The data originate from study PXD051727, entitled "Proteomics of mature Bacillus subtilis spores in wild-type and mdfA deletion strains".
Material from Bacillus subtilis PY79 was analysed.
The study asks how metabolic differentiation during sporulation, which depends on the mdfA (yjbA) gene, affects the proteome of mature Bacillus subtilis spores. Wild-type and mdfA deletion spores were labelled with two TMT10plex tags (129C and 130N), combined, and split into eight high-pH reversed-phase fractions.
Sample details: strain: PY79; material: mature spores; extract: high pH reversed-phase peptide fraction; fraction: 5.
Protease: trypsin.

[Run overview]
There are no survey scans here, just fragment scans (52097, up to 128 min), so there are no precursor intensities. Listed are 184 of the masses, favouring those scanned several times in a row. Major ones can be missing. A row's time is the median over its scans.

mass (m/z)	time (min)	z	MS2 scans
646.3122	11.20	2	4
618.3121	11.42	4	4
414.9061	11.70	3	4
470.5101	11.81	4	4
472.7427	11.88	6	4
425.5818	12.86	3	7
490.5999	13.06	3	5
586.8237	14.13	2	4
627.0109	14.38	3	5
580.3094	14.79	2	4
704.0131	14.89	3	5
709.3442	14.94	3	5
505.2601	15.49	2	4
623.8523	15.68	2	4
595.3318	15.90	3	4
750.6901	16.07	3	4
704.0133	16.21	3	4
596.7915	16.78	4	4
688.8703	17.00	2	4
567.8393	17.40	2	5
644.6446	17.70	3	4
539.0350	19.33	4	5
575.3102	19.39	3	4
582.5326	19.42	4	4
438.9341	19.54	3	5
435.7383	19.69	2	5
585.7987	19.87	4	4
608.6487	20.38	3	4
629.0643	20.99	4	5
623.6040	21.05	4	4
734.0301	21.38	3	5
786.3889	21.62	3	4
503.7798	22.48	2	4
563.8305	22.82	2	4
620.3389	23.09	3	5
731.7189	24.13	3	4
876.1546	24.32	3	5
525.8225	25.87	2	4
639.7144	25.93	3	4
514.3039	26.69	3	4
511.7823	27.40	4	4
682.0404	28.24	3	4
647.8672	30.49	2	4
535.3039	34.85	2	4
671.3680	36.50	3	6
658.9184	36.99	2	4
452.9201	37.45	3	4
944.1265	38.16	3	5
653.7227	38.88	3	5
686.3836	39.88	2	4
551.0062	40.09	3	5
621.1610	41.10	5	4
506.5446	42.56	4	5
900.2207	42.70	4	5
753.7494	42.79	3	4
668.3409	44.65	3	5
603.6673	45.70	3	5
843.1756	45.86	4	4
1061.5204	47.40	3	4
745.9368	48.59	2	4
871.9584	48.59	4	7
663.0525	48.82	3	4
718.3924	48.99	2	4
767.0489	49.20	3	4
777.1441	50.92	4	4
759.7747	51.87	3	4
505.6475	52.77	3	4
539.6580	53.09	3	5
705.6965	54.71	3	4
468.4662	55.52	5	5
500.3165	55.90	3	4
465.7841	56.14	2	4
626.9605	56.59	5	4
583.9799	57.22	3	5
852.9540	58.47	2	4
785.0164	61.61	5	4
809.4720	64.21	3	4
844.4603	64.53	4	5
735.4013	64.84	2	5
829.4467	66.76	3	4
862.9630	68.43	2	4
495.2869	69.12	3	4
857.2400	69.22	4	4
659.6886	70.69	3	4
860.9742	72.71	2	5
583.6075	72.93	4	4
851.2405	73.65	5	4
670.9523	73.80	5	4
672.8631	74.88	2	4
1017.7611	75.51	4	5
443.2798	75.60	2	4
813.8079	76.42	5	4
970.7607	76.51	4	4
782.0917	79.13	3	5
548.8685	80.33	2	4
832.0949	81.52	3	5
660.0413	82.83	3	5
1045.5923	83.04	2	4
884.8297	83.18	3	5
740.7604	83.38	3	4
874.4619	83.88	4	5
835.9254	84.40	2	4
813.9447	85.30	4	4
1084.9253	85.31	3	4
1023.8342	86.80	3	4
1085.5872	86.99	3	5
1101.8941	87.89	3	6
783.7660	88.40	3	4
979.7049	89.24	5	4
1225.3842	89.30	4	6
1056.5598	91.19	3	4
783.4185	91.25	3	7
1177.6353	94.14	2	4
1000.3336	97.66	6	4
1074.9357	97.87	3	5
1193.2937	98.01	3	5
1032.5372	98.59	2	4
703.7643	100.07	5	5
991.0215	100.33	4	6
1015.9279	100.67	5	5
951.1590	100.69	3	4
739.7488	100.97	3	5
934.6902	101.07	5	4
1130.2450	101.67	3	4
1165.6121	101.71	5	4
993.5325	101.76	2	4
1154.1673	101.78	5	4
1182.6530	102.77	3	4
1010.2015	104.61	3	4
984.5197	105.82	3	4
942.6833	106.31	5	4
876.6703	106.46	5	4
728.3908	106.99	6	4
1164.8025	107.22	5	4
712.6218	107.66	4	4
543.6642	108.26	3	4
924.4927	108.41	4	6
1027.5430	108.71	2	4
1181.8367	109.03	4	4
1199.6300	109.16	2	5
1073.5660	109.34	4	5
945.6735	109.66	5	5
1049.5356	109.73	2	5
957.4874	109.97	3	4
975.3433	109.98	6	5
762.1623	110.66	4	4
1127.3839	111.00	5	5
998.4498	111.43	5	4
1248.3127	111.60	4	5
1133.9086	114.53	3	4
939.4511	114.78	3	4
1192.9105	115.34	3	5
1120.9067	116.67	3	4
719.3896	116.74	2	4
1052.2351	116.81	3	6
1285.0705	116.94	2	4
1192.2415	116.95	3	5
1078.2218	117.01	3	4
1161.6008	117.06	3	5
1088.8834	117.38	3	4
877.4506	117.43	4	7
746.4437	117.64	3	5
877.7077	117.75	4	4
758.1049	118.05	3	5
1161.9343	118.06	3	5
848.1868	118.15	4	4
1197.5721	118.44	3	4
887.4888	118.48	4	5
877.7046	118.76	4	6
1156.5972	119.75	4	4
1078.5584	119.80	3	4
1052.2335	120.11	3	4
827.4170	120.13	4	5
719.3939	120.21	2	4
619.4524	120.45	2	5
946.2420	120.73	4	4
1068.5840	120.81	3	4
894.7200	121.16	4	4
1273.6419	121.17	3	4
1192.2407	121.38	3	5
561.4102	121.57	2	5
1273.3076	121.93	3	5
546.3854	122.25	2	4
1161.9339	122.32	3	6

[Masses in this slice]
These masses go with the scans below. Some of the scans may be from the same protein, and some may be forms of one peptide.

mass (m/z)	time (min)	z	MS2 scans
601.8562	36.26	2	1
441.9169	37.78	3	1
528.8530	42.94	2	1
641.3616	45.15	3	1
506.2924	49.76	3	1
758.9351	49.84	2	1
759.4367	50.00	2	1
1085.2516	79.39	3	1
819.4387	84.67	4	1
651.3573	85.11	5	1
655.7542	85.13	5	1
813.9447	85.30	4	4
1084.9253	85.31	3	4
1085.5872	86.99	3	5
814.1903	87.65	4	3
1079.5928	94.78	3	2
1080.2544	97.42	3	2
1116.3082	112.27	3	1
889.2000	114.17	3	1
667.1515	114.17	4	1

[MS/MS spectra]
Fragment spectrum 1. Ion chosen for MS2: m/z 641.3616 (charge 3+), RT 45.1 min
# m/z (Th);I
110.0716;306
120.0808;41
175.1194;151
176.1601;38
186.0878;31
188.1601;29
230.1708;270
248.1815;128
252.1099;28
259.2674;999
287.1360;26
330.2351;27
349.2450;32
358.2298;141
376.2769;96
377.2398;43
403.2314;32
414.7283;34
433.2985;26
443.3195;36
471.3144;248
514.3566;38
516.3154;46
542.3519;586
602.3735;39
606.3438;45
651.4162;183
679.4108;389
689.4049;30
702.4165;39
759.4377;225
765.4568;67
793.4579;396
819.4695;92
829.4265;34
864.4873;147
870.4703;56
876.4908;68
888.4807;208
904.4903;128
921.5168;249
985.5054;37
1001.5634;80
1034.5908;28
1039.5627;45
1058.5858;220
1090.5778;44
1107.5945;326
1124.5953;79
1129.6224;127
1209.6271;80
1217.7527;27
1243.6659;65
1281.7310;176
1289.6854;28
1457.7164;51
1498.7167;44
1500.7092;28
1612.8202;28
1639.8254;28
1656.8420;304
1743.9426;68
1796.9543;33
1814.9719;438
Matched peaks:
175.12 → y1+
403.23 → y3+
516.32 → y4+
702.42 → y6+
759.44 → y7+
888.48 → y8+
1001.56 → y9+
1058.59 → y10+
1129.62 → y11+
1243.67 → y12+
358.23 → b1+
471.31 → b2+
542.35 → b3+
679.41 → b4+
793.46 → b5+
864.49 → b6+
921.52 → b7+
1034.59 → b8+
287.14 → y2-NH3+
870.47 → y8-H2O+
904.49 → b7-NH3+
1289.69 → b11-H2O+
330.24 → a1+
443.32 → a2+
514.36 → a3+
651.42 → a4+
765.46 → a5+
186.09 → internal-NA
252.11 → internal-HN
110.07 → immonium H
230.17 → whole tag
Interpretation: [TMT6plex]-QIAHNAGLEGSVIVER (very strong, 99%)

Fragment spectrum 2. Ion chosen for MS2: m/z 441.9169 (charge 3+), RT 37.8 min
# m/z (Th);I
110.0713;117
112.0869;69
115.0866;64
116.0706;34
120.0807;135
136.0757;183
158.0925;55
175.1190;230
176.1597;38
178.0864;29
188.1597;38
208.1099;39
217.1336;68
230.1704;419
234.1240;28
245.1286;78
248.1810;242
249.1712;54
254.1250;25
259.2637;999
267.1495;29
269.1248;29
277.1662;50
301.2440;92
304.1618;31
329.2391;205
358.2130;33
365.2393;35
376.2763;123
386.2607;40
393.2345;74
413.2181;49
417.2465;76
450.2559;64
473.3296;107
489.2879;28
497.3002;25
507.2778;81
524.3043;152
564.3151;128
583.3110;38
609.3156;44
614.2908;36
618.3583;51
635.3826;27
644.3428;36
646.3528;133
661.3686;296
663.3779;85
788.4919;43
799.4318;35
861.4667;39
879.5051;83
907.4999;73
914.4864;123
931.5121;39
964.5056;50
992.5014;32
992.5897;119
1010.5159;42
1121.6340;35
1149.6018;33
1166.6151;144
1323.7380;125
Matched peaks:
175.12 → y1+
304.16 → y2+
417.25 → y3+
564.32 → y4+
661.37 → y5+
931.51 → y8+
393.23 → b1+
450.26 → b2+
507.28 → b3+
663.38 → b4+
907.50 → b6+
158.09 → y1-NH3+
644.34 → y5-NH3+
914.49 → y8-NH3+
646.35 → b4-NH3+
365.24 → a1+
635.38 → a4+
879.51 → a6+
1323.74 → prec+
358.21 → internal-PFL
112.09 → immonium R-NH3
120.08 → immonium F
136.08 → immonium Y
230.17 → whole tag
Interpretation: [TMT6plex]-YGGRPFLER (very strong, 99%)

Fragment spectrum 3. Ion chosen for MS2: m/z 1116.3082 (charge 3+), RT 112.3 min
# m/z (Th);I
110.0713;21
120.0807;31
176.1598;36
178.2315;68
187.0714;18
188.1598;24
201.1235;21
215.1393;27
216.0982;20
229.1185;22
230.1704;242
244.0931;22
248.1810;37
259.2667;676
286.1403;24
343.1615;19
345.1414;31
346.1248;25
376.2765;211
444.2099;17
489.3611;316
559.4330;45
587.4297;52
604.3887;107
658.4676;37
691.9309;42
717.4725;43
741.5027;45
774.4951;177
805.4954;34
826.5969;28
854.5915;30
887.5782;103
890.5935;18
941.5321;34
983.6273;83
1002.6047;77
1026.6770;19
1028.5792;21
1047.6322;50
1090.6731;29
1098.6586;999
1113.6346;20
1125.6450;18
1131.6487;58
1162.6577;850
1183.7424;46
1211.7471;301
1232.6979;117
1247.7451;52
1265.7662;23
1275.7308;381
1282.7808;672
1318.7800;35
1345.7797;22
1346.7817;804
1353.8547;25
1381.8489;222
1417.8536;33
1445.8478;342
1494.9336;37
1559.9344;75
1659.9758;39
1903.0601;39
Matched peaks:
376.28 → y1+
489.36 → y2+
604.39 → y3+
717.47 → y4+
774.50 → y5+
887.58 → y6+
1002.60 → y7+
1131.65 → y8+
1232.70 → y9+
1345.78 → y10+
587.43 → b1+
658.47 → b2+
805.50 → b3+
1047.63 → b5+
1162.66 → b6+
1275.73 → b7+
1346.78 → b8+
1445.85 → b9+
1659.98 → b11+
1903.06 → b14+
1113.63 → y8-H2O+
741.50 → b3-CH4SO+
854.59 → b4-CH4SO+
983.63 → b5-CH4SO+
1098.66 → b6-CH4SO+
1211.75 → b7-CH4SO+
1282.78 → b8-CH4SO+
1381.85 → b9-CH4SO+
1494.93 → b10-CH4SO+
559.43 → a1+
1247.75 → a7+
1318.78 → a8+
1417.85 → a9+
187.07 → internal-GE
201.12 → internal-DI-CO
215.14 → internal-LT
216.10 → internal-TGG
229.12 → internal-DI
244.09 → internal-GGE
286.14 → internal-GEV
343.16 → internal-GGEV
345.14 → internal-TGGE
346.12 → internal-TED
230.17 → whole tag
Interpretation: [TMT6plex]-K[TMT6plex]AM[Oxidation]LEDIAVLTGGEVITEDLGLDLK[TMT6plex] (very strong, 99%)

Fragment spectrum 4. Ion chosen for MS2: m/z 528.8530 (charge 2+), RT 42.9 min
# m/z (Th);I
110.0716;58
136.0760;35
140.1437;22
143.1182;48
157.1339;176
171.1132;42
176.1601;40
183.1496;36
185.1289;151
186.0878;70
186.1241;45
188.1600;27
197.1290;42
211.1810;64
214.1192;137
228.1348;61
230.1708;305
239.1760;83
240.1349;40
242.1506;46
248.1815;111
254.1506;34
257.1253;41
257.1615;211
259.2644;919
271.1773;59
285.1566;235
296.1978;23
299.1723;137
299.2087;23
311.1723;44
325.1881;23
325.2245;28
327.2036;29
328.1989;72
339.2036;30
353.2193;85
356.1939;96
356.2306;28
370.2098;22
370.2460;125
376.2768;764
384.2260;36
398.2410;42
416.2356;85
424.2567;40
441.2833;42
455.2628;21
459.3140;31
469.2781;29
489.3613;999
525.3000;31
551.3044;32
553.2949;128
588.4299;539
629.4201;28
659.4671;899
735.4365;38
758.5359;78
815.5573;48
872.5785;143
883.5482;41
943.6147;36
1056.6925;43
Matched peaks:
376.28 → y1+
489.36 → y2+
588.43 → y3+
659.47 → y4+
758.54 → y5+
815.56 → y6+
872.58 → y7+
943.61 → y8+
185.13 → b2+
242.15 → b3+
299.17 → b4+
398.24 → b5+
469.28 → b6+
157.13 → a2+
271.18 → a4+
370.25 → a5+
441.28 → a6+
143.12 → internal-VA-CO
171.11 → internal-VA
186.09 → internal-AGG
214.12 → internal-GGV
228.13 → internal-GVA
285.16 → internal-AGGV
327.20 → internal-GVAV
230.17 → whole tag
Interpretation: LAGGVAVIK[TMT6plex] (very strong, 99%)

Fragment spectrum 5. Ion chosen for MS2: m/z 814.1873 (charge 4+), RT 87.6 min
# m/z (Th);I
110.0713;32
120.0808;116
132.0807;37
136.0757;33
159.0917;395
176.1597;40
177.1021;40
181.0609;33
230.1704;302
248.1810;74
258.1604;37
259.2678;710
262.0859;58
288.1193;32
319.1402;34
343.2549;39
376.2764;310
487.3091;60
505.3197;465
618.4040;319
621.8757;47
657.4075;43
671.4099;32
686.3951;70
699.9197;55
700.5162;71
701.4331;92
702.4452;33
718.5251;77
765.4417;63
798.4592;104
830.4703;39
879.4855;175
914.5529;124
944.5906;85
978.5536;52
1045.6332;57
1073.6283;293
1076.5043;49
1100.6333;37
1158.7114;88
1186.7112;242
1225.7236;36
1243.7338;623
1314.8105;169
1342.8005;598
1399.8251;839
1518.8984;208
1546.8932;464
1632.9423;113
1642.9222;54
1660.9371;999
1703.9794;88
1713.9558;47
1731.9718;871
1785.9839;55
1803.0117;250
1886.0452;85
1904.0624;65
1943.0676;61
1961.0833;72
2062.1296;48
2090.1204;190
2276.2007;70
Matched peaks:
376.28 → y1+
505.32 → y2+
618.40 → y3+
765.44 → y4+
879.49 → y5+
978.55 → y6+
343.25 → b1+
700.52 → b2+
944.59 → b4+
1073.63 → b5+
1186.71 → b6+
1243.73 → b7+
1342.80 → b8+
1399.83 → b9+
1546.89 → b10+
1660.94 → b11+
1731.97 → b12+
1803.01 → b13+
1904.06 → b14+
1961.08 → b15+
2090.12 → b16+
2276.20 → b17+
487.31 → y2-H2O+
914.55 → y6-CH4SO+
1100.63 → y7-CH4SO+
1225.72 → b7-H2O+
1642.92 → b11-H2O+
1713.96 → b12-H2O+
1785.98 → b13-NH3+
1886.05 → b14-H2O+
1943.07 → b15-H2O+
1045.63 → a5+
1158.71 → a6+
1314.81 → a8+
1518.90 → a10+
1632.94 → a11+
1703.98 → a12+
2062.13 → a16+
262.09 → internal-NM[Oxidation]
288.12 → internal-TGE
319.14 → internal-GFN
120.08 → immonium F
159.09 → immonium W
230.17 → whole tag
Interpretation: [TMT6plex]-LK[TMT6plex]N[Deamidated]EEIGVGFNAATGEWVNM[Oxidation]IEK[TMT6plex] (strong, 95%)

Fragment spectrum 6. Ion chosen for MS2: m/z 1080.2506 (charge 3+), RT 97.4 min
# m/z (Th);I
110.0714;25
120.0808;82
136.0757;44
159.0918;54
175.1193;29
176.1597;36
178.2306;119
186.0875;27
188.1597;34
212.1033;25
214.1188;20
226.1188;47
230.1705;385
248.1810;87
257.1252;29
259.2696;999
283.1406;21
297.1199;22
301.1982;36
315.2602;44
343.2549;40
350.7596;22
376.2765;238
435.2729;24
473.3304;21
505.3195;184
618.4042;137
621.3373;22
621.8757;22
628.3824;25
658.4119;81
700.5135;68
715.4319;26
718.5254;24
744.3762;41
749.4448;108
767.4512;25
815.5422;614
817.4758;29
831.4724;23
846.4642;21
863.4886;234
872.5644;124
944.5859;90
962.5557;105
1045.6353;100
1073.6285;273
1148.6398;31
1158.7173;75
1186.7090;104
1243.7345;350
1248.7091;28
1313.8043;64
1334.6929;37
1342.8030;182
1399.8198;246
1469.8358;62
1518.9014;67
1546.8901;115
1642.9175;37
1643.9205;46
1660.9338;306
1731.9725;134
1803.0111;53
Matched peaks:
376.28 → y1+
505.32 → y2+
618.40 → y3+
749.44 → y4+
863.49 → y5+
962.56 → y6+
1148.64 → y7+
1334.69 → y9+
343.25 → b1+
700.51 → b2+
350.76 → b2++
815.54 → b3+
944.59 → b4+
1073.63 → b5+
1186.71 → b6+
1243.73 → b7+
1342.80 → b8+
1399.82 → b9+
1546.89 → b10+
1660.93 → b11+
1731.97 → b12+
1803.01 → b13+
846.46 → y5-NH3+
1642.92 → b11-H2O+
1643.92 → b11-NH3+
315.26 → a1+
1045.64 → a5+
1158.72 → a6+
1518.90 → a10+
186.09 → internal-NA
214.12 → internal-VN
257.13 → internal-NAA
120.08 → immonium F
159.09 → immonium W
230.17 → whole tag
Interpretation: [TMT6plex]-LK[TMT6plex]N[Deamidated]EEIGVGFNAATGEWVNMIEK[TMT6plex] via the M+1 peak (strong, 90%)

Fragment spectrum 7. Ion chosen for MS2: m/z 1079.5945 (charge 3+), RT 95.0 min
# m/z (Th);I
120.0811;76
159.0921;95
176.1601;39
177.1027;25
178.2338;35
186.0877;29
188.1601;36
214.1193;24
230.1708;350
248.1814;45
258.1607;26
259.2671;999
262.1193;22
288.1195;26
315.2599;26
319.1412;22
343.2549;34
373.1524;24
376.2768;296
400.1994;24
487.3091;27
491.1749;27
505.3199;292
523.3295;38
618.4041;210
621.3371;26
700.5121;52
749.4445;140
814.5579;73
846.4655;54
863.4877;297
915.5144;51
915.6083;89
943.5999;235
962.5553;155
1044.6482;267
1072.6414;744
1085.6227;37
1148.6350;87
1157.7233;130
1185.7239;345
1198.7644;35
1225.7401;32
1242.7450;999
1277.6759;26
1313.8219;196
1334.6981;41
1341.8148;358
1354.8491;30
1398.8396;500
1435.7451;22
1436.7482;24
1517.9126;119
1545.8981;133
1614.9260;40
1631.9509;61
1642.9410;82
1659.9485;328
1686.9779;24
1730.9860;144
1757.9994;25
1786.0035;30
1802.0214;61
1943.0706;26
Compared with scan 5, this peptide measures about 16.96 Da lighter. Shared peaks include that scan's b1+, b2+, y1+, y2+ and y3+.
Matched peaks:
376.28 → y1+
505.32 → y2+
618.40 → y3+
749.44 → y4+
863.49 → y5+
962.56 → y6+
1148.64 → y7+
1277.68 → y8+
1334.70 → y9+
1435.75 → y10+
343.25 → b1+
700.51 → b2+
814.56 → b3+
943.60 → b4+
1072.64 → b5+
1185.72 → b6+
1242.75 → b7+
1341.81 → b8+
1398.84 → b9+
1545.90 → b10+
1659.95 → b11+
1730.99 → b12+
1802.02 → b13+
487.31 → y2-H2O+
846.47 → y5-NH3+
1943.07 → b15-NH3+
315.26 → a1+
915.61 → a4+
1044.65 → a5+
1157.72 → a6+
1313.82 → a8+
1517.91 → a10+
1631.95 → a11+
186.09 → internal-NA
214.12 → internal-VN
262.12 → internal-FN
288.12 → internal-TGE
319.14 → internal-GFN
373.15 → internal-GEW
400.20 → internal-WVN
120.08 → immonium F
159.09 → immonium W
230.17 → whole tag
1436.75 → y10+ isotope
Interpretation: [TMT6plex]-LK[TMT6plex]NEEIGVGFNAATGEWVNMIEK[TMT6plex] (very strong, 99%)

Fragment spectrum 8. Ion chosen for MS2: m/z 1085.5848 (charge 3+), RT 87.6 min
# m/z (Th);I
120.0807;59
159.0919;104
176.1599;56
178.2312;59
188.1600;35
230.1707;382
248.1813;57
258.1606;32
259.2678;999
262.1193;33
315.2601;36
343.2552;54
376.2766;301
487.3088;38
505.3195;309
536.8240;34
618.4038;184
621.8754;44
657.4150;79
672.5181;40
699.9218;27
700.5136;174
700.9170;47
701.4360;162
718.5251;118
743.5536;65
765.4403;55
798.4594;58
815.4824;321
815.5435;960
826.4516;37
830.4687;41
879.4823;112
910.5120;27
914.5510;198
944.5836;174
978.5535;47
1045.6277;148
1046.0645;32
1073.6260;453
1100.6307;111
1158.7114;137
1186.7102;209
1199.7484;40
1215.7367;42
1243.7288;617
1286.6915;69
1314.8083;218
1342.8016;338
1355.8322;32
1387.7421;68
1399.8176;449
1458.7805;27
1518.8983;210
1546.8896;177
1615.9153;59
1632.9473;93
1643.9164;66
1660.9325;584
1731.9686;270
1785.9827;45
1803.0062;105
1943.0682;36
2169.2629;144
Matched peaks:
376.28 → y1+
505.32 → y2+
618.40 → y3+
765.44 → y4+
879.48 → y5+
978.55 → y6+
343.26 → b1+
700.51 → b2+
815.54 → b3+
944.58 → b4+
1073.63 → b5+
1186.71 → b6+
1243.73 → b7+
1342.80 → b8+
1399.82 → b9+
1546.89 → b10+
1660.93 → b11+
1731.97 → b12+
1803.01 → b13+
487.31 → y2-H2O+
701.44 → y4-CH4SO+
815.48 → y5-CH4SO+
914.55 → y6-CH4SO+
1100.63 → y7-CH4SO+
1286.69 → y9-CH4SO+
1387.74 → y10-CH4SO+
1458.78 → y11-CH4SO+
1643.92 → b11-NH3+
1785.98 → b13-NH3+
1943.07 → b15-H2O+
315.26 → a1+
672.52 → a2+
1045.63 → a5+
1158.71 → a6+
1215.74 → a7+
1314.81 → a8+
1518.90 → a10+
1632.95 → a11+
262.12 → internal-FN
120.08 → immonium F
159.09 → immonium W
230.17 → whole tag
Interpretation: [TMT6plex]-LK[TMT6plex]N[Deamidated]EEIGVGFNAATGEWVNM[Oxidation]IEK[TMT6plex] via the M+1 peak (strong, 90%)

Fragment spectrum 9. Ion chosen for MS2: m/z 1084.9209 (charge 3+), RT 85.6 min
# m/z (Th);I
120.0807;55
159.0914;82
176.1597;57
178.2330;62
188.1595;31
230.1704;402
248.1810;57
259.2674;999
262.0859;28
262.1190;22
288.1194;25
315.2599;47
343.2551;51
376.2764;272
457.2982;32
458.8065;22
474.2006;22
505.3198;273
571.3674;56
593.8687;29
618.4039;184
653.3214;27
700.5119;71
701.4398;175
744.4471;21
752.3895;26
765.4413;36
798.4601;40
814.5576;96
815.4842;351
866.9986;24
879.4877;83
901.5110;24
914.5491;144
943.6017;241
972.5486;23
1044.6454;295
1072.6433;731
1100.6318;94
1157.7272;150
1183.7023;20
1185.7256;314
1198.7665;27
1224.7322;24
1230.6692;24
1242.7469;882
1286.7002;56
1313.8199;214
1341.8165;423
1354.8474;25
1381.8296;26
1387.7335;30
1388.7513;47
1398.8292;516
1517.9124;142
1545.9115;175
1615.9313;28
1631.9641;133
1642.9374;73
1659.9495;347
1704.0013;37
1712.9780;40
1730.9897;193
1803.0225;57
Compared with scan 5, the neutral mass is about 0.98 Da lighter. Recurring here: scan 5's b1+, b2+, y1+, y2+, y3+, y4+ and y5+. Moved by the same mass: that scan's b4+ to 943.60, b5+ to 1072.64, b6+ to 1185.73, b7+ to 1242.75, b8+ to 1341.82.
Matched peaks:
376.28 → y1+
505.32 → y2+
618.40 → y3+
765.44 → y4+
879.49 → y5+
343.26 → b1+
700.51 → b2+
814.56 → b3+
943.60 → b4+
1072.64 → b5+
1185.73 → b6+
1242.75 → b7+
1341.82 → b8+
1398.83 → b9+
1545.91 → b10+
1659.95 → b11+
1730.99 → b12+
901.51 → b13++
701.44 → y4-CH4SO+
815.48 → y5-CH4SO+
914.55 → y6-CH4SO+
1100.63 → y7-CH4SO+
1286.70 → y9-CH4SO+
1224.73 → b7-H2O+
1642.94 → b11-NH3+
1712.98 → b12-H2O+
315.26 → a1+
1044.65 → a5+
1157.73 → a6+
1313.82 → a8+
1517.91 → a10+
1631.96 → a11+
262.09 → internal-NM[Oxidation]
262.12 → internal-FN
288.12 → internal-TGE
474.20 → internal-TGEW
120.08 → immonium F
159.09 → immonium W
230.17 → whole tag
Interpretation: [TMT6plex]-LK[TMT6plex]NEEIGVGFNAATGEWVNM[Oxidation]IEK[TMT6plex] (very strong, 99%)

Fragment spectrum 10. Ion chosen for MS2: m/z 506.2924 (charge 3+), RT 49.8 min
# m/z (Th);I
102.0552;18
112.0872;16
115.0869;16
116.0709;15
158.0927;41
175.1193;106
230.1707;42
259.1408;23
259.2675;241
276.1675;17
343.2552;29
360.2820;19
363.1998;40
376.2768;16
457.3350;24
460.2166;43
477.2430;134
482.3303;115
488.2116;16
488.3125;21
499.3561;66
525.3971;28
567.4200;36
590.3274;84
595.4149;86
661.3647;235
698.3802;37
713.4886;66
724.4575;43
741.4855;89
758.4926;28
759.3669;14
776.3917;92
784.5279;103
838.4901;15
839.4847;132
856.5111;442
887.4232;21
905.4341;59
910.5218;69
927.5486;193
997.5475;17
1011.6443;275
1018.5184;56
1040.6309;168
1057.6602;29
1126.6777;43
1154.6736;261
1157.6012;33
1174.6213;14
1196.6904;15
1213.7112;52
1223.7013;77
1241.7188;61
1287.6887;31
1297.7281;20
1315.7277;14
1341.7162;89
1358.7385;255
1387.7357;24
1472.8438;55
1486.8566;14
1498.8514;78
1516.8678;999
Matched peaks:
175.12 → y1+
276.17 → y2+
363.20 → y3+
477.24 → y4+
590.33 → y5+
661.36 → y6+
776.39 → y7+
905.43 → y8+
1018.52 → y9+
1174.62 → y10+
343.26 → b1+
499.36 → b2+
741.49 → b4+
856.51 → b5+
927.55 → b6+
1040.63 → b7+
1154.67 → b8+
1241.72 → b9+
158.09 → y1-NH3+
259.14 → y2-NH3+
460.22 → y4-NH3+
759.37 → y7-NH3+
887.42 → y8-H2O+
1157.60 → y10-NH3+
482.33 → b2-NH3+
595.41 → b3-NH3+
724.46 → b4-NH3+
839.48 → b5-NH3+
910.52 → b6-NH3+
1223.70 → b9-H2O+
713.49 → a4+
1126.68 → a8+
1213.71 → a9+
1516.87 → prec+
102.06 → immonium E
112.09 → immonium R-NH3
230.17 → whole tag
Interpretation: [TMT6plex]-LRIEDALNSTR (very strong, 99%)

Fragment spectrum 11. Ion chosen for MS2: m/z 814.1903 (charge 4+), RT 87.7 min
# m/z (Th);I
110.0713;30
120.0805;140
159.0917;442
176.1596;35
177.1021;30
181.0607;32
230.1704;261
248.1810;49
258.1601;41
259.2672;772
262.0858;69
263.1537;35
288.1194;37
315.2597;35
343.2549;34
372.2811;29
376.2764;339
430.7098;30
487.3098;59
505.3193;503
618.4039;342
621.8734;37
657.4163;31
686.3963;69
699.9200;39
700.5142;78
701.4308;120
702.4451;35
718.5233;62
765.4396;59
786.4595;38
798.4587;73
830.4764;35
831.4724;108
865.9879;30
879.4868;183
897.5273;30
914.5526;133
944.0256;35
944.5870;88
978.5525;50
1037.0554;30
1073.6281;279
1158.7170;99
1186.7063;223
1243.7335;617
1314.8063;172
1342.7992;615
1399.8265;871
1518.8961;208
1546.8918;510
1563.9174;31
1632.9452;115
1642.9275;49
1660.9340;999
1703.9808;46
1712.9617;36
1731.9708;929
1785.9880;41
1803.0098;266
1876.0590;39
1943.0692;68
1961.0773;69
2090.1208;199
Same precursor as scan 5 and at about the same time. Shared peaks include scan 5's b15+, b16+, y1+, y2+, y3+, y4+, y5+ and y6+.
Matched peaks:
376.28 → y1+
505.32 → y2+
618.40 → y3+
765.44 → y4+
879.49 → y5+
978.55 → y6+
343.25 → b1+
700.51 → b2+
944.59 → b4+
1073.63 → b5+
1186.71 → b6+
1243.73 → b7+
1342.80 → b8+
1399.83 → b9+
1546.89 → b10+
1660.93 → b11+
1731.97 → b12+
1803.01 → b13+
1961.08 → b15+
2090.12 → b16+
487.31 → y2-H2O+
914.55 → y6-CH4SO+
1642.93 → b11-H2O+
1785.99 → b13-NH3+
944.03 → b14-NH3++
1943.07 → b15-H2O+
1037.06 → b16-NH3++
315.26 → a1+
1158.72 → a6+
1314.81 → a8+
1518.90 → a10+
1632.95 → a11+
1703.98 → a12+
262.09 → internal-NM[Oxidation]
288.12 → internal-TGE
120.08 → immonium F
159.09 → immonium W
230.17 → whole tag
Interpretation: [TMT6plex]-LK[TMT6plex]N[Deamidated]EEIGVGFNAATGEWVNM[Oxidation]IEK[TMT6plex] (strong, 95%)

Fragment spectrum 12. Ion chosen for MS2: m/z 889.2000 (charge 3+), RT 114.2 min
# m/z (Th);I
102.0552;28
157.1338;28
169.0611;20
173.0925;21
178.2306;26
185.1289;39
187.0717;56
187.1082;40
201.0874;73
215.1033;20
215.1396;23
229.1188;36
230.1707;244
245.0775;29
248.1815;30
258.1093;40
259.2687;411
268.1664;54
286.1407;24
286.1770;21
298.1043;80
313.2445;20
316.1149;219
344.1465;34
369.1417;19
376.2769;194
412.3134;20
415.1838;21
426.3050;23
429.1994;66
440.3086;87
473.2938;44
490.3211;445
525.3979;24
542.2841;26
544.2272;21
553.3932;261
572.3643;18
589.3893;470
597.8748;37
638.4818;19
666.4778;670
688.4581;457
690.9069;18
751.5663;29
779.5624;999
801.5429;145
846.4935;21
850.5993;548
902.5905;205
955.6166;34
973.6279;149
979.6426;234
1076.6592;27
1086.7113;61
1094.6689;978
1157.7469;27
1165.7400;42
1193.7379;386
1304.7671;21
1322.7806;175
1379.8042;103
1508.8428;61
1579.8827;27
Matched peaks:
376.28 → y1+
490.32 → y2+
589.39 → y3+
688.46 → y4+
801.54 → y5+
902.59 → y6+
973.63 → y7+
1086.71 → y8+
1157.75 → y9+
440.31 → b2+
553.39 → b3+
666.48 → b4+
779.56 → b5+
850.60 → b6+
979.64 → b7+
1094.67 → b8+
1193.74 → b9+
1322.78 → b10+
1379.80 → b11+
1508.84 → b12+
1579.88 → b13+
473.29 → y2-NH3+
572.36 → y3-NH3+
955.62 → y7-H2O+
1076.66 → b8-H2O+
1304.77 → b10-H2O+
412.31 → a2+
525.40 → a3+
638.48 → a4+
751.57 → a5+
1165.74 → a9+
157.13 → internal-IA-CO
169.06 → internal-EG-H2O
173.09 → internal-AT
185.13 → internal-IA
187.07 → internal-EG
187.11 → internal-DV-CO
201.09 → internal-AE
215.10 → internal-DV
215.14 → internal-TL
229.12 → internal-VE
245.08 → internal-ED
258.11 → internal-GEA
268.17 → internal-LAT-H2O
286.14 → internal-VEG
286.18 → internal-LAT
298.10 → internal-AED-H2O
316.11 → internal-AED
344.15 → internal-EDV
415.18 → internal-AEDV
429.20 → internal-IAED
102.06 → immonium E
230.17 → whole tag
Interpretation: [TMT6plex]-PLLLIAEDVEGEALATLVVNK[TMT6plex] (moderate, 80%); [TMT6plex]-PLLIIAEDVEGEALATLVVNK[TMT6plex] (very weak, 20%)
I/L variants: identical fragment masses.

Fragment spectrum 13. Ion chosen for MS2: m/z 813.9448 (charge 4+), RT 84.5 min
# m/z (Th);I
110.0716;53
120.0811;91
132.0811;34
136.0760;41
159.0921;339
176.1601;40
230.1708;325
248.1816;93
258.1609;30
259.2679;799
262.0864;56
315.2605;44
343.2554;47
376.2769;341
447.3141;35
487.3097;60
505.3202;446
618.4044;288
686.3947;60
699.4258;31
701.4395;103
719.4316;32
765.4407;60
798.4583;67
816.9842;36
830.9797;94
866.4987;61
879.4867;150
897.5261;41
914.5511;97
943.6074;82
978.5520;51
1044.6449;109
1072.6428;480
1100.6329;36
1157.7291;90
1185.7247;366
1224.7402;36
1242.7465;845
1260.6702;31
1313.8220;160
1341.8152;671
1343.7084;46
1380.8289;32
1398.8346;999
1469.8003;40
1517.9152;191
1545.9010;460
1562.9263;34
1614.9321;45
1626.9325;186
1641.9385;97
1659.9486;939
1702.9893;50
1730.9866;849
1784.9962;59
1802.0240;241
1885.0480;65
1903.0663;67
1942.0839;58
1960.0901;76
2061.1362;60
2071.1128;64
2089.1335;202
Same neutral mass as scan 9, in a different charge state. Recurring here: that scan's b10+, b11+, b12+, y1+, y2+, y3+, y4+ and y5+.
Matched peaks:
376.28 → y1+
505.32 → y2+
618.40 → y3+
765.44 → y4+
879.49 → y5+
978.55 → y6+
343.26 → b1+
943.61 → b4+
1072.64 → b5+
1185.72 → b6+
1242.75 → b7+
1341.82 → b8+
1398.83 → b9+
1545.90 → b10+
1659.95 → b11+
1730.99 → b12+
1802.02 → b13+
1903.07 → b14+
1960.09 → b15+
2089.13 → b16+
487.31 → y2-H2O+
701.44 → y4-CH4SO+
914.55 → y6-CH4SO+
1100.63 → y7-CH4SO+
1224.74 → b7-H2O+
1380.83 → b9-H2O+
1641.94 → b11-H2O+
1785.00 → b13-NH3+
1885.05 → b14-H2O+
1942.08 → b15-H2O+
2071.11 → b16-H2O+
315.26 → a1+
1044.64 → a5+
1157.73 → a6+
1313.82 → a8+
1517.92 → a10+
1702.99 → a12+
2061.14 → a16+
262.09 → internal-NM[Oxidation]
120.08 → immonium F
159.09 → immonium W
230.17 → whole tag
Interpretation: [TMT6plex]-LK[TMT6plex]NEEIGVGFNAATGEWVNM[Oxidation]IEK[TMT6plex] (very strong, 99%)

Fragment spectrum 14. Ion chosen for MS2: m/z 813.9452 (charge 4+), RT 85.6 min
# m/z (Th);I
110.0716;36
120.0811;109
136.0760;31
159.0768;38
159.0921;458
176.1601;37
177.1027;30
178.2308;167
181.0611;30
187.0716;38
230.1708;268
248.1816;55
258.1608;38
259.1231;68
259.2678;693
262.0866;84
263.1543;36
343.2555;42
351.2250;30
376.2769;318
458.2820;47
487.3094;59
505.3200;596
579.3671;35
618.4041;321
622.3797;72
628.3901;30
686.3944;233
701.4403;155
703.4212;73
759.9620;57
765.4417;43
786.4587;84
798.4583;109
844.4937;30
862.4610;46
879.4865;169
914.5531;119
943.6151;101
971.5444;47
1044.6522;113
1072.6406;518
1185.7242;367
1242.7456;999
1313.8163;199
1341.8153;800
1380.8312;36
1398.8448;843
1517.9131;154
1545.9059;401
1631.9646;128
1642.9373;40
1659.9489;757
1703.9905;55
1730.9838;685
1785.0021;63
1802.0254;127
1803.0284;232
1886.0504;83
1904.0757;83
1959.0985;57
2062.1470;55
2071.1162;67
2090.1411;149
Same precursor as scan 13. The peaks in common include scan 13's b11+, b12+, b13+, y1+, y2+, y3+, y4+ and y5+.
Matched peaks:
376.28 → y1+
505.32 → y2+
618.40 → y3+
765.44 → y4+
879.49 → y5+
343.26 → b1+
1072.64 → b5+
1185.72 → b6+
1242.75 → b7+
1341.82 → b8+
1398.84 → b9+
1545.91 → b10+
1659.95 → b11+
1730.98 → b12+
1802.03 → b13+
487.31 → y2-H2O+
701.44 → y4-CH4SO+
862.46 → y5-NH3+
914.55 → y6-CH4SO+
1380.83 → b9-H2O+
1642.94 → b11-NH3+
1785.00 → b13-NH3+
1886.05 → b14-NH3+
971.54 → b15-H2O++
2071.12 → b16-H2O+
1044.65 → a5+
1313.82 → a8+
1517.91 → a10+
1631.96 → a11+
159.08 → internal-TG
187.07 → internal-GE
262.09 → internal-NM[Oxidation]
120.08 → immonium F
159.09 → immonium W
230.17 → whole tag
1803.03 → b13+ isotope
Interpretation: [TMT6plex]-LK[TMT6plex]NEEIGVGFNAATGEWVNM[Oxidation]IEK[TMT6plex] (very strong, 99%)

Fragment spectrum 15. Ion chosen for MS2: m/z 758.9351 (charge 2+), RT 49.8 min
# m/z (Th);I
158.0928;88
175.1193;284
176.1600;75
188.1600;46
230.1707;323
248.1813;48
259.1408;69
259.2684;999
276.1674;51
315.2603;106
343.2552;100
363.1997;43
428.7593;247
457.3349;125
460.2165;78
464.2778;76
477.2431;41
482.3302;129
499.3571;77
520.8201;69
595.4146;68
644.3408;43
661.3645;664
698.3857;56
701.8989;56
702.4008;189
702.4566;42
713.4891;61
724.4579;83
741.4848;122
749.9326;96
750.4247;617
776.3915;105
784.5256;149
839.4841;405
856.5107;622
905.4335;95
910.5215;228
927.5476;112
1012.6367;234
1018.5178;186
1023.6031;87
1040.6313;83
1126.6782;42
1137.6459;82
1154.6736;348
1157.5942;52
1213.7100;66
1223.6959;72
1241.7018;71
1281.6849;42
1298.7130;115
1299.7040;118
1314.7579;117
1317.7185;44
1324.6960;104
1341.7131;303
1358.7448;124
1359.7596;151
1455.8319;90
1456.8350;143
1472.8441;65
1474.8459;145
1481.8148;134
Same neutral mass as scan 10, at another charge and at about the same time. Recurring here: that scan's y1+, y2+, y3+, y4+, y6+, y7+, y8+ and y9+.
Matched peaks:
175.12 → y1+
276.17 → y2+
363.20 → y3+
477.24 → y4+
661.36 → y6+
776.39 → y7+
905.43 → y8+
1018.52 → y9+
343.26 → b1+
499.36 → b2+
741.48 → b4+
856.51 → b5+
428.76 → b5++
927.55 → b6+
464.28 → b6++
1040.63 → b7+
520.82 → b7++
1154.67 → b8+
1241.70 → b9+
158.09 → y1-NH3+
259.14 → y2-NH3+
460.22 → y4-NH3+
644.34 → y6-NH3+
1157.59 → y10-NH3+
482.33 → b2-NH3+
595.41 → b3-NH3+
724.46 → b4-NH3+
839.48 → b5-NH3+
910.52 → b6-NH3+
1023.60 → b7-NH3+
1137.65 → b8-NH3+
1223.70 → b9-H2O+
315.26 → a1+
713.49 → a4+
1012.64 → a7+
1126.68 → a8+
1213.71 → a9+
749.93 → prec-H2O++
750.42 → prec-NH3++
230.17 → whole tag
Interpretation: [TMT6plex]-LRIEDALNSTR (very strong, 99%)

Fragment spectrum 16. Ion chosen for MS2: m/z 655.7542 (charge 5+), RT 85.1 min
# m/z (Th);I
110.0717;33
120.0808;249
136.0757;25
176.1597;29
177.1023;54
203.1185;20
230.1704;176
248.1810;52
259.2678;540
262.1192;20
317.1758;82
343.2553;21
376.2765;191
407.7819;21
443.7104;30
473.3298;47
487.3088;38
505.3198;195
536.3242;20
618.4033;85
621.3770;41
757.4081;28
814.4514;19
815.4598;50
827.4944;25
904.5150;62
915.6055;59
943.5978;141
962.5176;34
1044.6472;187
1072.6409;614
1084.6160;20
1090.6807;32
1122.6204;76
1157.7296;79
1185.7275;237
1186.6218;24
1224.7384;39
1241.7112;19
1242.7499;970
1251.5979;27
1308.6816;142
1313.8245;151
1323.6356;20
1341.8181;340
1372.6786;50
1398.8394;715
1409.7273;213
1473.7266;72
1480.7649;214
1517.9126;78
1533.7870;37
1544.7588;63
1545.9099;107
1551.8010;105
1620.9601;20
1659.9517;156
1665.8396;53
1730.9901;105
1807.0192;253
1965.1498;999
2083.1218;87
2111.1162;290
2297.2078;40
Compared with scan 14, this peptide measures about 21.98 Da heavier. Shared peaks include that scan's b8+, b9+, b10+, b11+, b12+, y1+, y2+ and y3+.
Matched peaks:
376.28 → y1+
505.32 → y2+
618.40 → y3+
1372.68 → y9+
1473.73 → y10+
1544.76 → y11+
343.26 → b1+
407.78 → b3++
943.60 → b4+
1072.64 → b5+
1185.73 → b6+
1242.75 → b7+
1341.82 → b8+
1398.84 → b9+
1545.91 → b10+
1659.95 → b11+
1730.99 → b12+
2111.12 → b16+
2297.21 → b17+
487.31 → y2-H2O+
1308.68 → y9-CH4SO+
1409.73 → y10-CH4SO+
1480.76 → y11-CH4SO+
1551.80 → y12-CH4SO+
1665.84 → y13-CH4SO+
1224.74 → b7-H2O+
915.61 → a4+
1044.65 → a5+
1157.73 → a6+
1313.82 → a8+
1517.91 → a10+
2083.12 → a16+
262.12 → internal-FN
120.08 → immonium F
230.17 → whole tag
Interpretation: [TMT6plex]-LK[TMT6plex]NEEIGVGFNAATGEWVNM[Oxidation]IEK[TMT6plex] with a sodium ion in place of a proton (+21.982 Da) (unlocalised) (strong, 85%); other (very weak, 15%)

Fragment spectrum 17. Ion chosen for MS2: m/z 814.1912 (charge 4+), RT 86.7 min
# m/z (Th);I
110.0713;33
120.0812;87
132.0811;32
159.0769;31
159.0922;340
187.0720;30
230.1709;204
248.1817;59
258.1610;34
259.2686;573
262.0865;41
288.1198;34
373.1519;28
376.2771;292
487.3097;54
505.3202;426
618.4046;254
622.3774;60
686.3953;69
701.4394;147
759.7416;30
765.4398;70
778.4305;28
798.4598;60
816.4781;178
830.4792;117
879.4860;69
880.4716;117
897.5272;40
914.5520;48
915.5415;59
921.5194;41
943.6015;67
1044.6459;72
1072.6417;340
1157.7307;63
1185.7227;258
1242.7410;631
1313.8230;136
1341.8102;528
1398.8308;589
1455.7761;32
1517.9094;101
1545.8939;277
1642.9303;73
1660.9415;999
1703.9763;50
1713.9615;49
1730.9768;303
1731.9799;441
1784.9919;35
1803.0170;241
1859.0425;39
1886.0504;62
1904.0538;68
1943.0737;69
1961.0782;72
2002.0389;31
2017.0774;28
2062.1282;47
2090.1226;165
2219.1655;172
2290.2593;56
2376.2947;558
The same precursor as scan 11. A modification may sit on another residue here, which would move the fragments between the two sites. Recurring here: that scan's b13+, b15+, b16+, y1+, y2+, y3+, y4+ and y5+.
Matched peaks:
376.28 → y1+
505.32 → y2+
618.40 → y3+
765.44 → y4+
879.49 → y5+
943.60 → b4+
1072.64 → b5+
1185.72 → b6+
1242.74 → b7+
1341.81 → b8+
1398.83 → b9+
1545.89 → b10+
1660.94 → b11+
1731.98 → b12+
1803.02 → b13+
1904.05 → b14+
1961.08 → b15+
2090.12 → b16+
487.31 → y2-H2O+
701.44 → y4-CH4SO+
914.55 → y6-CH4SO+
1642.93 → b11-H2O+
1713.96 → b12-H2O+
1784.99 → b13-H2O+
1886.05 → b14-H2O+
1943.07 → b15-H2O+
1044.65 → a5+
1157.73 → a6+
1313.82 → a8+
1517.91 → a10+
1703.98 → a12+
2062.13 → a16+
159.08 → internal-TG
187.07 → internal-N[Deamidated]A
262.09 → internal-NM[Oxidation]
288.12 → internal-TGE
373.15 → internal-GEW
120.08 → immonium F
159.09 → immonium W
230.17 → whole tag
Interpretation: [TMT6plex]-LK[TMT6plex]NEEIGVGFN[Deamidated]AATGEWVNM[Oxidation]IEK[TMT6plex] (moderate, 75%); other (very weak, 25%)

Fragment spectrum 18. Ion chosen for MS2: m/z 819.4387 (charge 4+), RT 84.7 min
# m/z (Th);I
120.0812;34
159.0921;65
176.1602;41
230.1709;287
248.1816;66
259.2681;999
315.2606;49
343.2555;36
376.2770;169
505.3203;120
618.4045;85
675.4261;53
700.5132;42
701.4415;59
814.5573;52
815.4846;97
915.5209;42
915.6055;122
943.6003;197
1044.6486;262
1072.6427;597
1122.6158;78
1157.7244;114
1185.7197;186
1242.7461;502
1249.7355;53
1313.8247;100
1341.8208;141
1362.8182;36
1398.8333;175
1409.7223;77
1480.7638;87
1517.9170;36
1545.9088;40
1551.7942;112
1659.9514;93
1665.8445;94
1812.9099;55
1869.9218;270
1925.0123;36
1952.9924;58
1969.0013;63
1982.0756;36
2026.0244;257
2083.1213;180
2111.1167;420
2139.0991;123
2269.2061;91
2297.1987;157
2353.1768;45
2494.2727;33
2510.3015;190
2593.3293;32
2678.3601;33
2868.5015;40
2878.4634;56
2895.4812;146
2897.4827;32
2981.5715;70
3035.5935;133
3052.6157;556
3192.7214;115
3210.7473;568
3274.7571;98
The same neutral mass as scan 16, in a different charge state and at about the same time. Shared peaks include that scan's b9+, b10+, b11+, b16+, b17+, y1+, y2+ and y3+.
Matched peaks:
376.28 → y1+
505.32 → y2+
618.40 → y3+
343.26 → b1+
700.51 → b2+
814.56 → b3+
943.60 → b4+
1072.64 → b5+
1185.72 → b6+
1242.75 → b7+
1341.82 → b8+
1398.83 → b9+
1545.91 → b10+
1659.95 → b11+
2111.12 → b16+
2297.20 → b17+
2510.30 → b19+
701.44 → y4-CH4SO+
815.48 → y5-CH4SO+
1409.72 → y10-CH4SO+
1480.76 → y11-CH4SO+
1551.79 → y12-CH4SO+
1665.84 → y13-CH4SO+
1812.91 → y14-CH4SO+
1969.00 → y16-CH4SO+
2026.02 → y17-CH4SO+
2139.10 → y18-CH4SO+
2868.50 → y22-CH4SO+
315.26 → a1+
915.61 → a4+
1044.65 → a5+
1313.82 → a8+
1517.92 → a10+
2083.12 → a16+
2269.21 → a17+
3274.76 → prec+
120.08 → immonium F
159.09 → immonium W
230.17 → whole tag
Interpretation: [TMT6plex]-LK[TMT6plex]NEEIGVGFNAATGEWVNM[Oxidation]IEK[TMT6plex] with a sodium ion in place of a proton (+21.982 Da) (unlocalised) (strong, 90%)

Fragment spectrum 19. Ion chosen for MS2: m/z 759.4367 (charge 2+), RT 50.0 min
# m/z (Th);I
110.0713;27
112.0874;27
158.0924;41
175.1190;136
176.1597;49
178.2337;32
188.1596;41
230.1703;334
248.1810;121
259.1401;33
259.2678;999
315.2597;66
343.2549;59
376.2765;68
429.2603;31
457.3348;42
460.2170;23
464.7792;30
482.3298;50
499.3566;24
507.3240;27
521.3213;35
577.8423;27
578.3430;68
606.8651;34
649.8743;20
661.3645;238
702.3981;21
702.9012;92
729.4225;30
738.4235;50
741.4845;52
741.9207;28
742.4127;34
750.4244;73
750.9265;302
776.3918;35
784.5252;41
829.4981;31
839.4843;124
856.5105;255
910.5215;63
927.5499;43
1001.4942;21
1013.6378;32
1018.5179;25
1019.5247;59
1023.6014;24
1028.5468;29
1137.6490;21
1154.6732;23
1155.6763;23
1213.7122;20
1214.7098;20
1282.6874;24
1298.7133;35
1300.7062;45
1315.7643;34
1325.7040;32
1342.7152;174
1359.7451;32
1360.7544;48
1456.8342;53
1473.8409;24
Matched peaks:
175.12 → y1+
661.36 → y6+
776.39 → y7+
1018.52 → y9+
343.25 → b1+
499.36 → b2+
741.48 → b4+
856.51 → b5+
927.55 → b6+
1154.67 → b8+
577.84 → b8++
158.09 → y1-NH3+
259.14 → y2-NH3+
460.22 → y4-NH3+
1001.49 → y9-NH3+
482.33 → b2-NH3+
839.48 → b5-NH3+
910.52 → b6-NH3+
1023.60 → b7-NH3+
1137.65 → b8-NH3+
315.26 → a1+
750.42 → prec-NH3++
112.09 → immonium R-NH3
230.17 → whole tag
578.34 → b8++ isotope
750.93 → prec-NH3++ isotope
1019.52 → y9+ isotope
1155.68 → b8+ isotope
Interpretation: [TMT6plex]-LRIEDALNSTR via the M+1 peak (very strong, 99%)

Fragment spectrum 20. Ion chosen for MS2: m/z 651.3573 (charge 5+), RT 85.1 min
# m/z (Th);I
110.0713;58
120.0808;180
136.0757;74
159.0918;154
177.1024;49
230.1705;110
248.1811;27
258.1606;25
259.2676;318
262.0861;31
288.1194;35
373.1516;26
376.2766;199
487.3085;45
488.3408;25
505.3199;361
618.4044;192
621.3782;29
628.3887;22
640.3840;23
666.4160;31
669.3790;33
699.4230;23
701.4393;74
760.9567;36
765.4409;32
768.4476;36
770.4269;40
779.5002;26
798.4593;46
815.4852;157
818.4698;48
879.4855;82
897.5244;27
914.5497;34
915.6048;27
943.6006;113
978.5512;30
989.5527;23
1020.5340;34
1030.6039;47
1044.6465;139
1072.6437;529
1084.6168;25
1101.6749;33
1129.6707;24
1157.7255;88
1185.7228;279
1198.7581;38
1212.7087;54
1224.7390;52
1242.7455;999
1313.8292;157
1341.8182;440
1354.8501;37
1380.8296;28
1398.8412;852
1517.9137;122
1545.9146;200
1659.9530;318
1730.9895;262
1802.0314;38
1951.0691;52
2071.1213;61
Same neutral mass as scan 13, in a different charge state. Recurring here: that scan's b12+, b13+, y1+, y2+, y3+, y4+, y5+ and y6+.
Matched peaks:
376.28 → y1+
505.32 → y2+
618.40 → y3+
765.44 → y4+
879.49 → y5+
978.55 → y6+
943.60 → b4+
1072.64 → b5+
1185.72 → b6+
1242.75 → b7+
1341.82 → b8+
1398.84 → b9+
1545.91 → b10+
1659.95 → b11+
1730.99 → b12+
1802.03 → b13+
487.31 → y2-H2O+
701.44 → y4-CH4SO+
815.49 → y5-CH4SO+
914.55 → y6-CH4SO+
1224.74 → b7-H2O+
1380.83 → b9-H2O+
2071.12 → b16-H2O+
915.60 → a4+
1044.65 → a5+
1157.73 → a6+
1313.83 → a8+
1517.91 → a10+
262.09 → internal-NM[Oxidation]
288.12 → internal-TGE
373.15 → internal-GEW
120.08 → immonium F
159.09 → immonium W
230.17 → whole tag
Interpretation: [TMT6plex]-LK[TMT6plex]NEEIGVGFNAATGEWVNM[Oxidation]IEK[TMT6plex] (very strong, 99%)

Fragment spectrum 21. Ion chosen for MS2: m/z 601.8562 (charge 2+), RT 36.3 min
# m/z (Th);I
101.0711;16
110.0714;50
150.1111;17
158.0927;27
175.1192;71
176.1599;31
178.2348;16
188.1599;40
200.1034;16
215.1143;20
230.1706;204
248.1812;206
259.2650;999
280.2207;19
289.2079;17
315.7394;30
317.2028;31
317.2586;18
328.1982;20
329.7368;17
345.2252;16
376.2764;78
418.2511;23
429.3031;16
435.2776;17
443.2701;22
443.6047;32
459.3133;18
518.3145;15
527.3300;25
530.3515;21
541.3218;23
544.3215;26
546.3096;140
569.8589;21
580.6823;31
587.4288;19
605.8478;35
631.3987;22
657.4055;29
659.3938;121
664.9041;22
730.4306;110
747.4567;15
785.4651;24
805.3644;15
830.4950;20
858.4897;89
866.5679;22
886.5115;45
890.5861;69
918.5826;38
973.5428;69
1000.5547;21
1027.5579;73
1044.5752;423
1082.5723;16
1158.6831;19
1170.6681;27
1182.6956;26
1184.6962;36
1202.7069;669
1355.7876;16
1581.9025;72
Matched peaks:
175.12 → y1+
345.23 → y3+
544.32 → y5+
657.41 → y6+
785.47 → y7+
886.51 → y8+
317.20 → b1+
418.25 → b2+
546.31 → b3+
659.39 → b4+
730.43 → b5+
858.49 → b6+
158.09 → y1-NH3+
215.11 → y2-NH3+
328.20 → y3-NH3+
289.21 → a1+
518.31 → a3+
631.40 → a4+
830.50 → a6+
1202.71 → prec+
101.07 → immonium Q
230.17 → whole tag
Interpretation: [TMT6plex]-STQIAQLGR (very strong, 99%)

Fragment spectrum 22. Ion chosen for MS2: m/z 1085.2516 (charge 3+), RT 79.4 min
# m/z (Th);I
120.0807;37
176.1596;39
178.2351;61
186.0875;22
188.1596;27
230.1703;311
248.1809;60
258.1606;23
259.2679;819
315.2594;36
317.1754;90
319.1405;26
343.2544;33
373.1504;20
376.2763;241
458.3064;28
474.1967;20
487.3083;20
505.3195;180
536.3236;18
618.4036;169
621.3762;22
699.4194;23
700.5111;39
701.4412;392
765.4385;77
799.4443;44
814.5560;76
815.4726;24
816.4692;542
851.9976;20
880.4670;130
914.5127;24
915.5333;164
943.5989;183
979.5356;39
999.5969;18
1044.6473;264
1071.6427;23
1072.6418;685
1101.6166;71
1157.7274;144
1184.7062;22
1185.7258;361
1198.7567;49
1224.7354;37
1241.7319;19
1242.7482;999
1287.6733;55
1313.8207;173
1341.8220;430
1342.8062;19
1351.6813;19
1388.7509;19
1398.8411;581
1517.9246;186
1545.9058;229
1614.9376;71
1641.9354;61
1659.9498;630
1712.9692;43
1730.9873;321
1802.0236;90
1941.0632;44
Same neutral mass as scan 11, in a different charge state, but 8 min earlier. A modification may sit on another residue here, which would move the fragments between the two sites. The peaks in common include that scan's b1+, b2+, y1+, y2+, y3+ and y4+.
Matched peaks:
376.28 → y1+
505.32 → y2+
618.40 → y3+
765.44 → y4+
880.47 → y5+
979.54 → y6+
1351.68 → y9+
343.25 → b1+
700.51 → b2+
814.56 → b3+
943.60 → b4+
1072.64 → b5+
1185.73 → b6+
1242.75 → b7+
1341.82 → b8+
1398.84 → b9+
1545.91 → b10+
1659.95 → b11+
1730.99 → b12+
1802.02 → b13+
487.31 → y2-H2O+
701.44 → y4-CH4SO+
816.47 → y5-CH4SO+
915.53 → y6-CH4SO+
1101.62 → y7-CH4SO+
1287.67 → y9-CH4SO+
1224.74 → b7-H2O+
1641.94 → b11-H2O+
1712.97 → b12-H2O+
315.26 → a1+
1044.65 → a5+
1157.73 → a6+
1313.82 → a8+
186.09 → internal-NA
319.14 → internal-GFN
373.15 → internal-GEW
474.20 → internal-TGEW
120.08 → immonium F
230.17 → whole tag
Interpretation: [TMT6plex]-LK[TMT6plex]NEEIGVGFNAATGEWVN[Deamidated]M[Oxidation]IEK[TMT6plex] (very strong, 99%)

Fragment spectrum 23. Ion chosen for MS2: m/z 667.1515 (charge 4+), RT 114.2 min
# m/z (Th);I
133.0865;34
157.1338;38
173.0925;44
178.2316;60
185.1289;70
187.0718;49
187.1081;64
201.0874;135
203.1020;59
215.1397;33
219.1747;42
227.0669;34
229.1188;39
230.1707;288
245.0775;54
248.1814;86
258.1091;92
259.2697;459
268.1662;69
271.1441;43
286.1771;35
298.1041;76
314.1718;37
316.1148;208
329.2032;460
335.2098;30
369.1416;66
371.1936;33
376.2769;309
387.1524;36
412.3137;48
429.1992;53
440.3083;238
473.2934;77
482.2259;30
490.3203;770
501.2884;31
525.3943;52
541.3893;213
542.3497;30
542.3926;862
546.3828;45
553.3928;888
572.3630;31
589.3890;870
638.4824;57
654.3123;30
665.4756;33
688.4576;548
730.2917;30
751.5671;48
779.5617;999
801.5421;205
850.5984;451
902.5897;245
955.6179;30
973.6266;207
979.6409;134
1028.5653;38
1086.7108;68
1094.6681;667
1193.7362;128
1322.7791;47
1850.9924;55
Matched peaks:
376.28 → y1+
490.32 → y2+
589.39 → y3+
688.46 → y4+
801.54 → y5+
902.59 → y6+
973.63 → y7+
1086.71 → y8+
440.31 → b2+
553.39 → b3+
779.56 → b5+
850.60 → b6+
979.64 → b7+
1094.67 → b8+
1193.74 → b9+
1322.78 → b10+
473.29 → y2-NH3+
572.36 → y3-NH3+
955.62 → y7-H2O+
412.31 → a2+
525.39 → a3+
751.57 → a5+
157.13 → internal-IA-CO
173.09 → internal-AT
185.13 → internal-IA
187.07 → internal-EG
201.09 → internal-AE
215.14 → internal-TL
227.07 → internal-ED-H2O
229.12 → internal-VE
245.08 → internal-ED
258.11 → internal-GEA
268.17 → internal-LAT-H2O
286.18 → internal-LAT
298.10 → internal-AED-H2O
314.17 → internal-IAE
316.11 → internal-AED
371.19 → internal-GEAL
387.15 → internal-EGEA
429.20 → internal-IAED
230.17 → whole tag
Interpretation: [TMT6plex]-PLLLIAEDVEGEALATLVVNK[TMT6plex] (moderate, 80%); [TMT6plex]-PLLIIAEDVEGEALATLVVNK[TMT6plex] (very weak, 20%)
I/L variants: identical fragment masses.

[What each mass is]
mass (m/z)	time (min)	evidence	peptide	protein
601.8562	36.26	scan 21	[TMT6plex]-STQIAQLGR	groEL
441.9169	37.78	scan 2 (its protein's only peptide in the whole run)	[TMT6plex]-YGGRPFLER	ykoX (rests on one peptide)
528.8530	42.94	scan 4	LAGGVAVIK[TMT6plex]	groEL
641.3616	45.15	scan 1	[TMT6plex]-QIAHNAGLEGSVIVER	groEL
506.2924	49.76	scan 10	[TMT6plex]-LRIEDALNSTR	groEL
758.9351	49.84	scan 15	[TMT6plex]-LRIEDALNSTR	groEL
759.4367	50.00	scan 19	[TMT6plex]-LRIEDALNSTR via the M+1 peak	groEL
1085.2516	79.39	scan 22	[TMT6plex]-LK[TMT6plex]NEEIGVGFNAATGEWVN[Deamidated]M[Oxidation]IEK[TMT6plex]	groEL
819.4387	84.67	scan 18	[TMT6plex]-LK[TMT6plex]NEEIGVGFNAATGEWVNM[Oxidation]IEK[TMT6plex] + a sodium ion in place of a proton (+21.982 Da) (site open)	groEL
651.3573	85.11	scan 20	[TMT6plex]-LK[TMT6plex]NEEIGVGFNAATGEWVNM[Oxidation]IEK[TMT6plex]	groEL
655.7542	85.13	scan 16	[TMT6plex]-LK[TMT6plex]NEEIGVGFNAATGEWVNM[Oxidation]IEK[TMT6plex] with a sodium ion in place of a proton (+21.982 Da) (unlocalised)	groEL
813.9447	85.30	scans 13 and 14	[TMT6plex]-LK[TMT6plex]NEEIGVGFNAATGEWVNM[Oxidation]IEK[TMT6plex]	groEL
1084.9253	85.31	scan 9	[TMT6plex]-LK[TMT6plex]NEEIGVGFNAATGEWVNM[Oxidation]IEK[TMT6plex]	groEL
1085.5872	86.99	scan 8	[TMT6plex]-LK[TMT6plex]N[Deamidated]EEIGVGFNAATGEWVNM[Oxidation]IEK[TMT6plex] via the M+1 peak	groEL
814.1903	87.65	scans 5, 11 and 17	[TMT6plex]-LK[TMT6plex]N[Deamidated]EEIGVGFNAATGEWVNM[Oxidation]IEK[TMT6plex]	groEL
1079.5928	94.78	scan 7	[TMT6plex]-LK[TMT6plex]NEEIGVGFNAATGEWVNMIEK[TMT6plex]	groEL
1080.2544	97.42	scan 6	[TMT6plex]-LK[TMT6plex]N[Deamidated]EEIGVGFNAATGEWVNMIEK[TMT6plex] via the M+1 peak	groEL
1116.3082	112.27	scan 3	[TMT6plex]-K[TMT6plex]AM[Oxidation]LEDIAVLTGGEVITEDLGLDLK[TMT6plex]	groEL
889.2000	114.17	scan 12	[TMT6plex]-PLLLIAEDVEGEALATLVVNK[TMT6plex] (I or L uncertain)	groEL
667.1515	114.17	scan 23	[TMT6plex]-PLLLIAEDVEGEALATLVVNK[TMT6plex] (I or L uncertain)	groEL

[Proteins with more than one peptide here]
- Scans 1, 3, 4, 5, 6, 7, 8, 9, 10, 11, 12, 13, 14, 15, 16, 18, 19, 20, 21, 22 and 23: 7 peptides of Chaperonin GroEL (groEL, P28598). These scans cover residues 244-264, 284-317, 370-378, 392-402 and 450-488 of its 544 residues. Scan 17 may belong here too.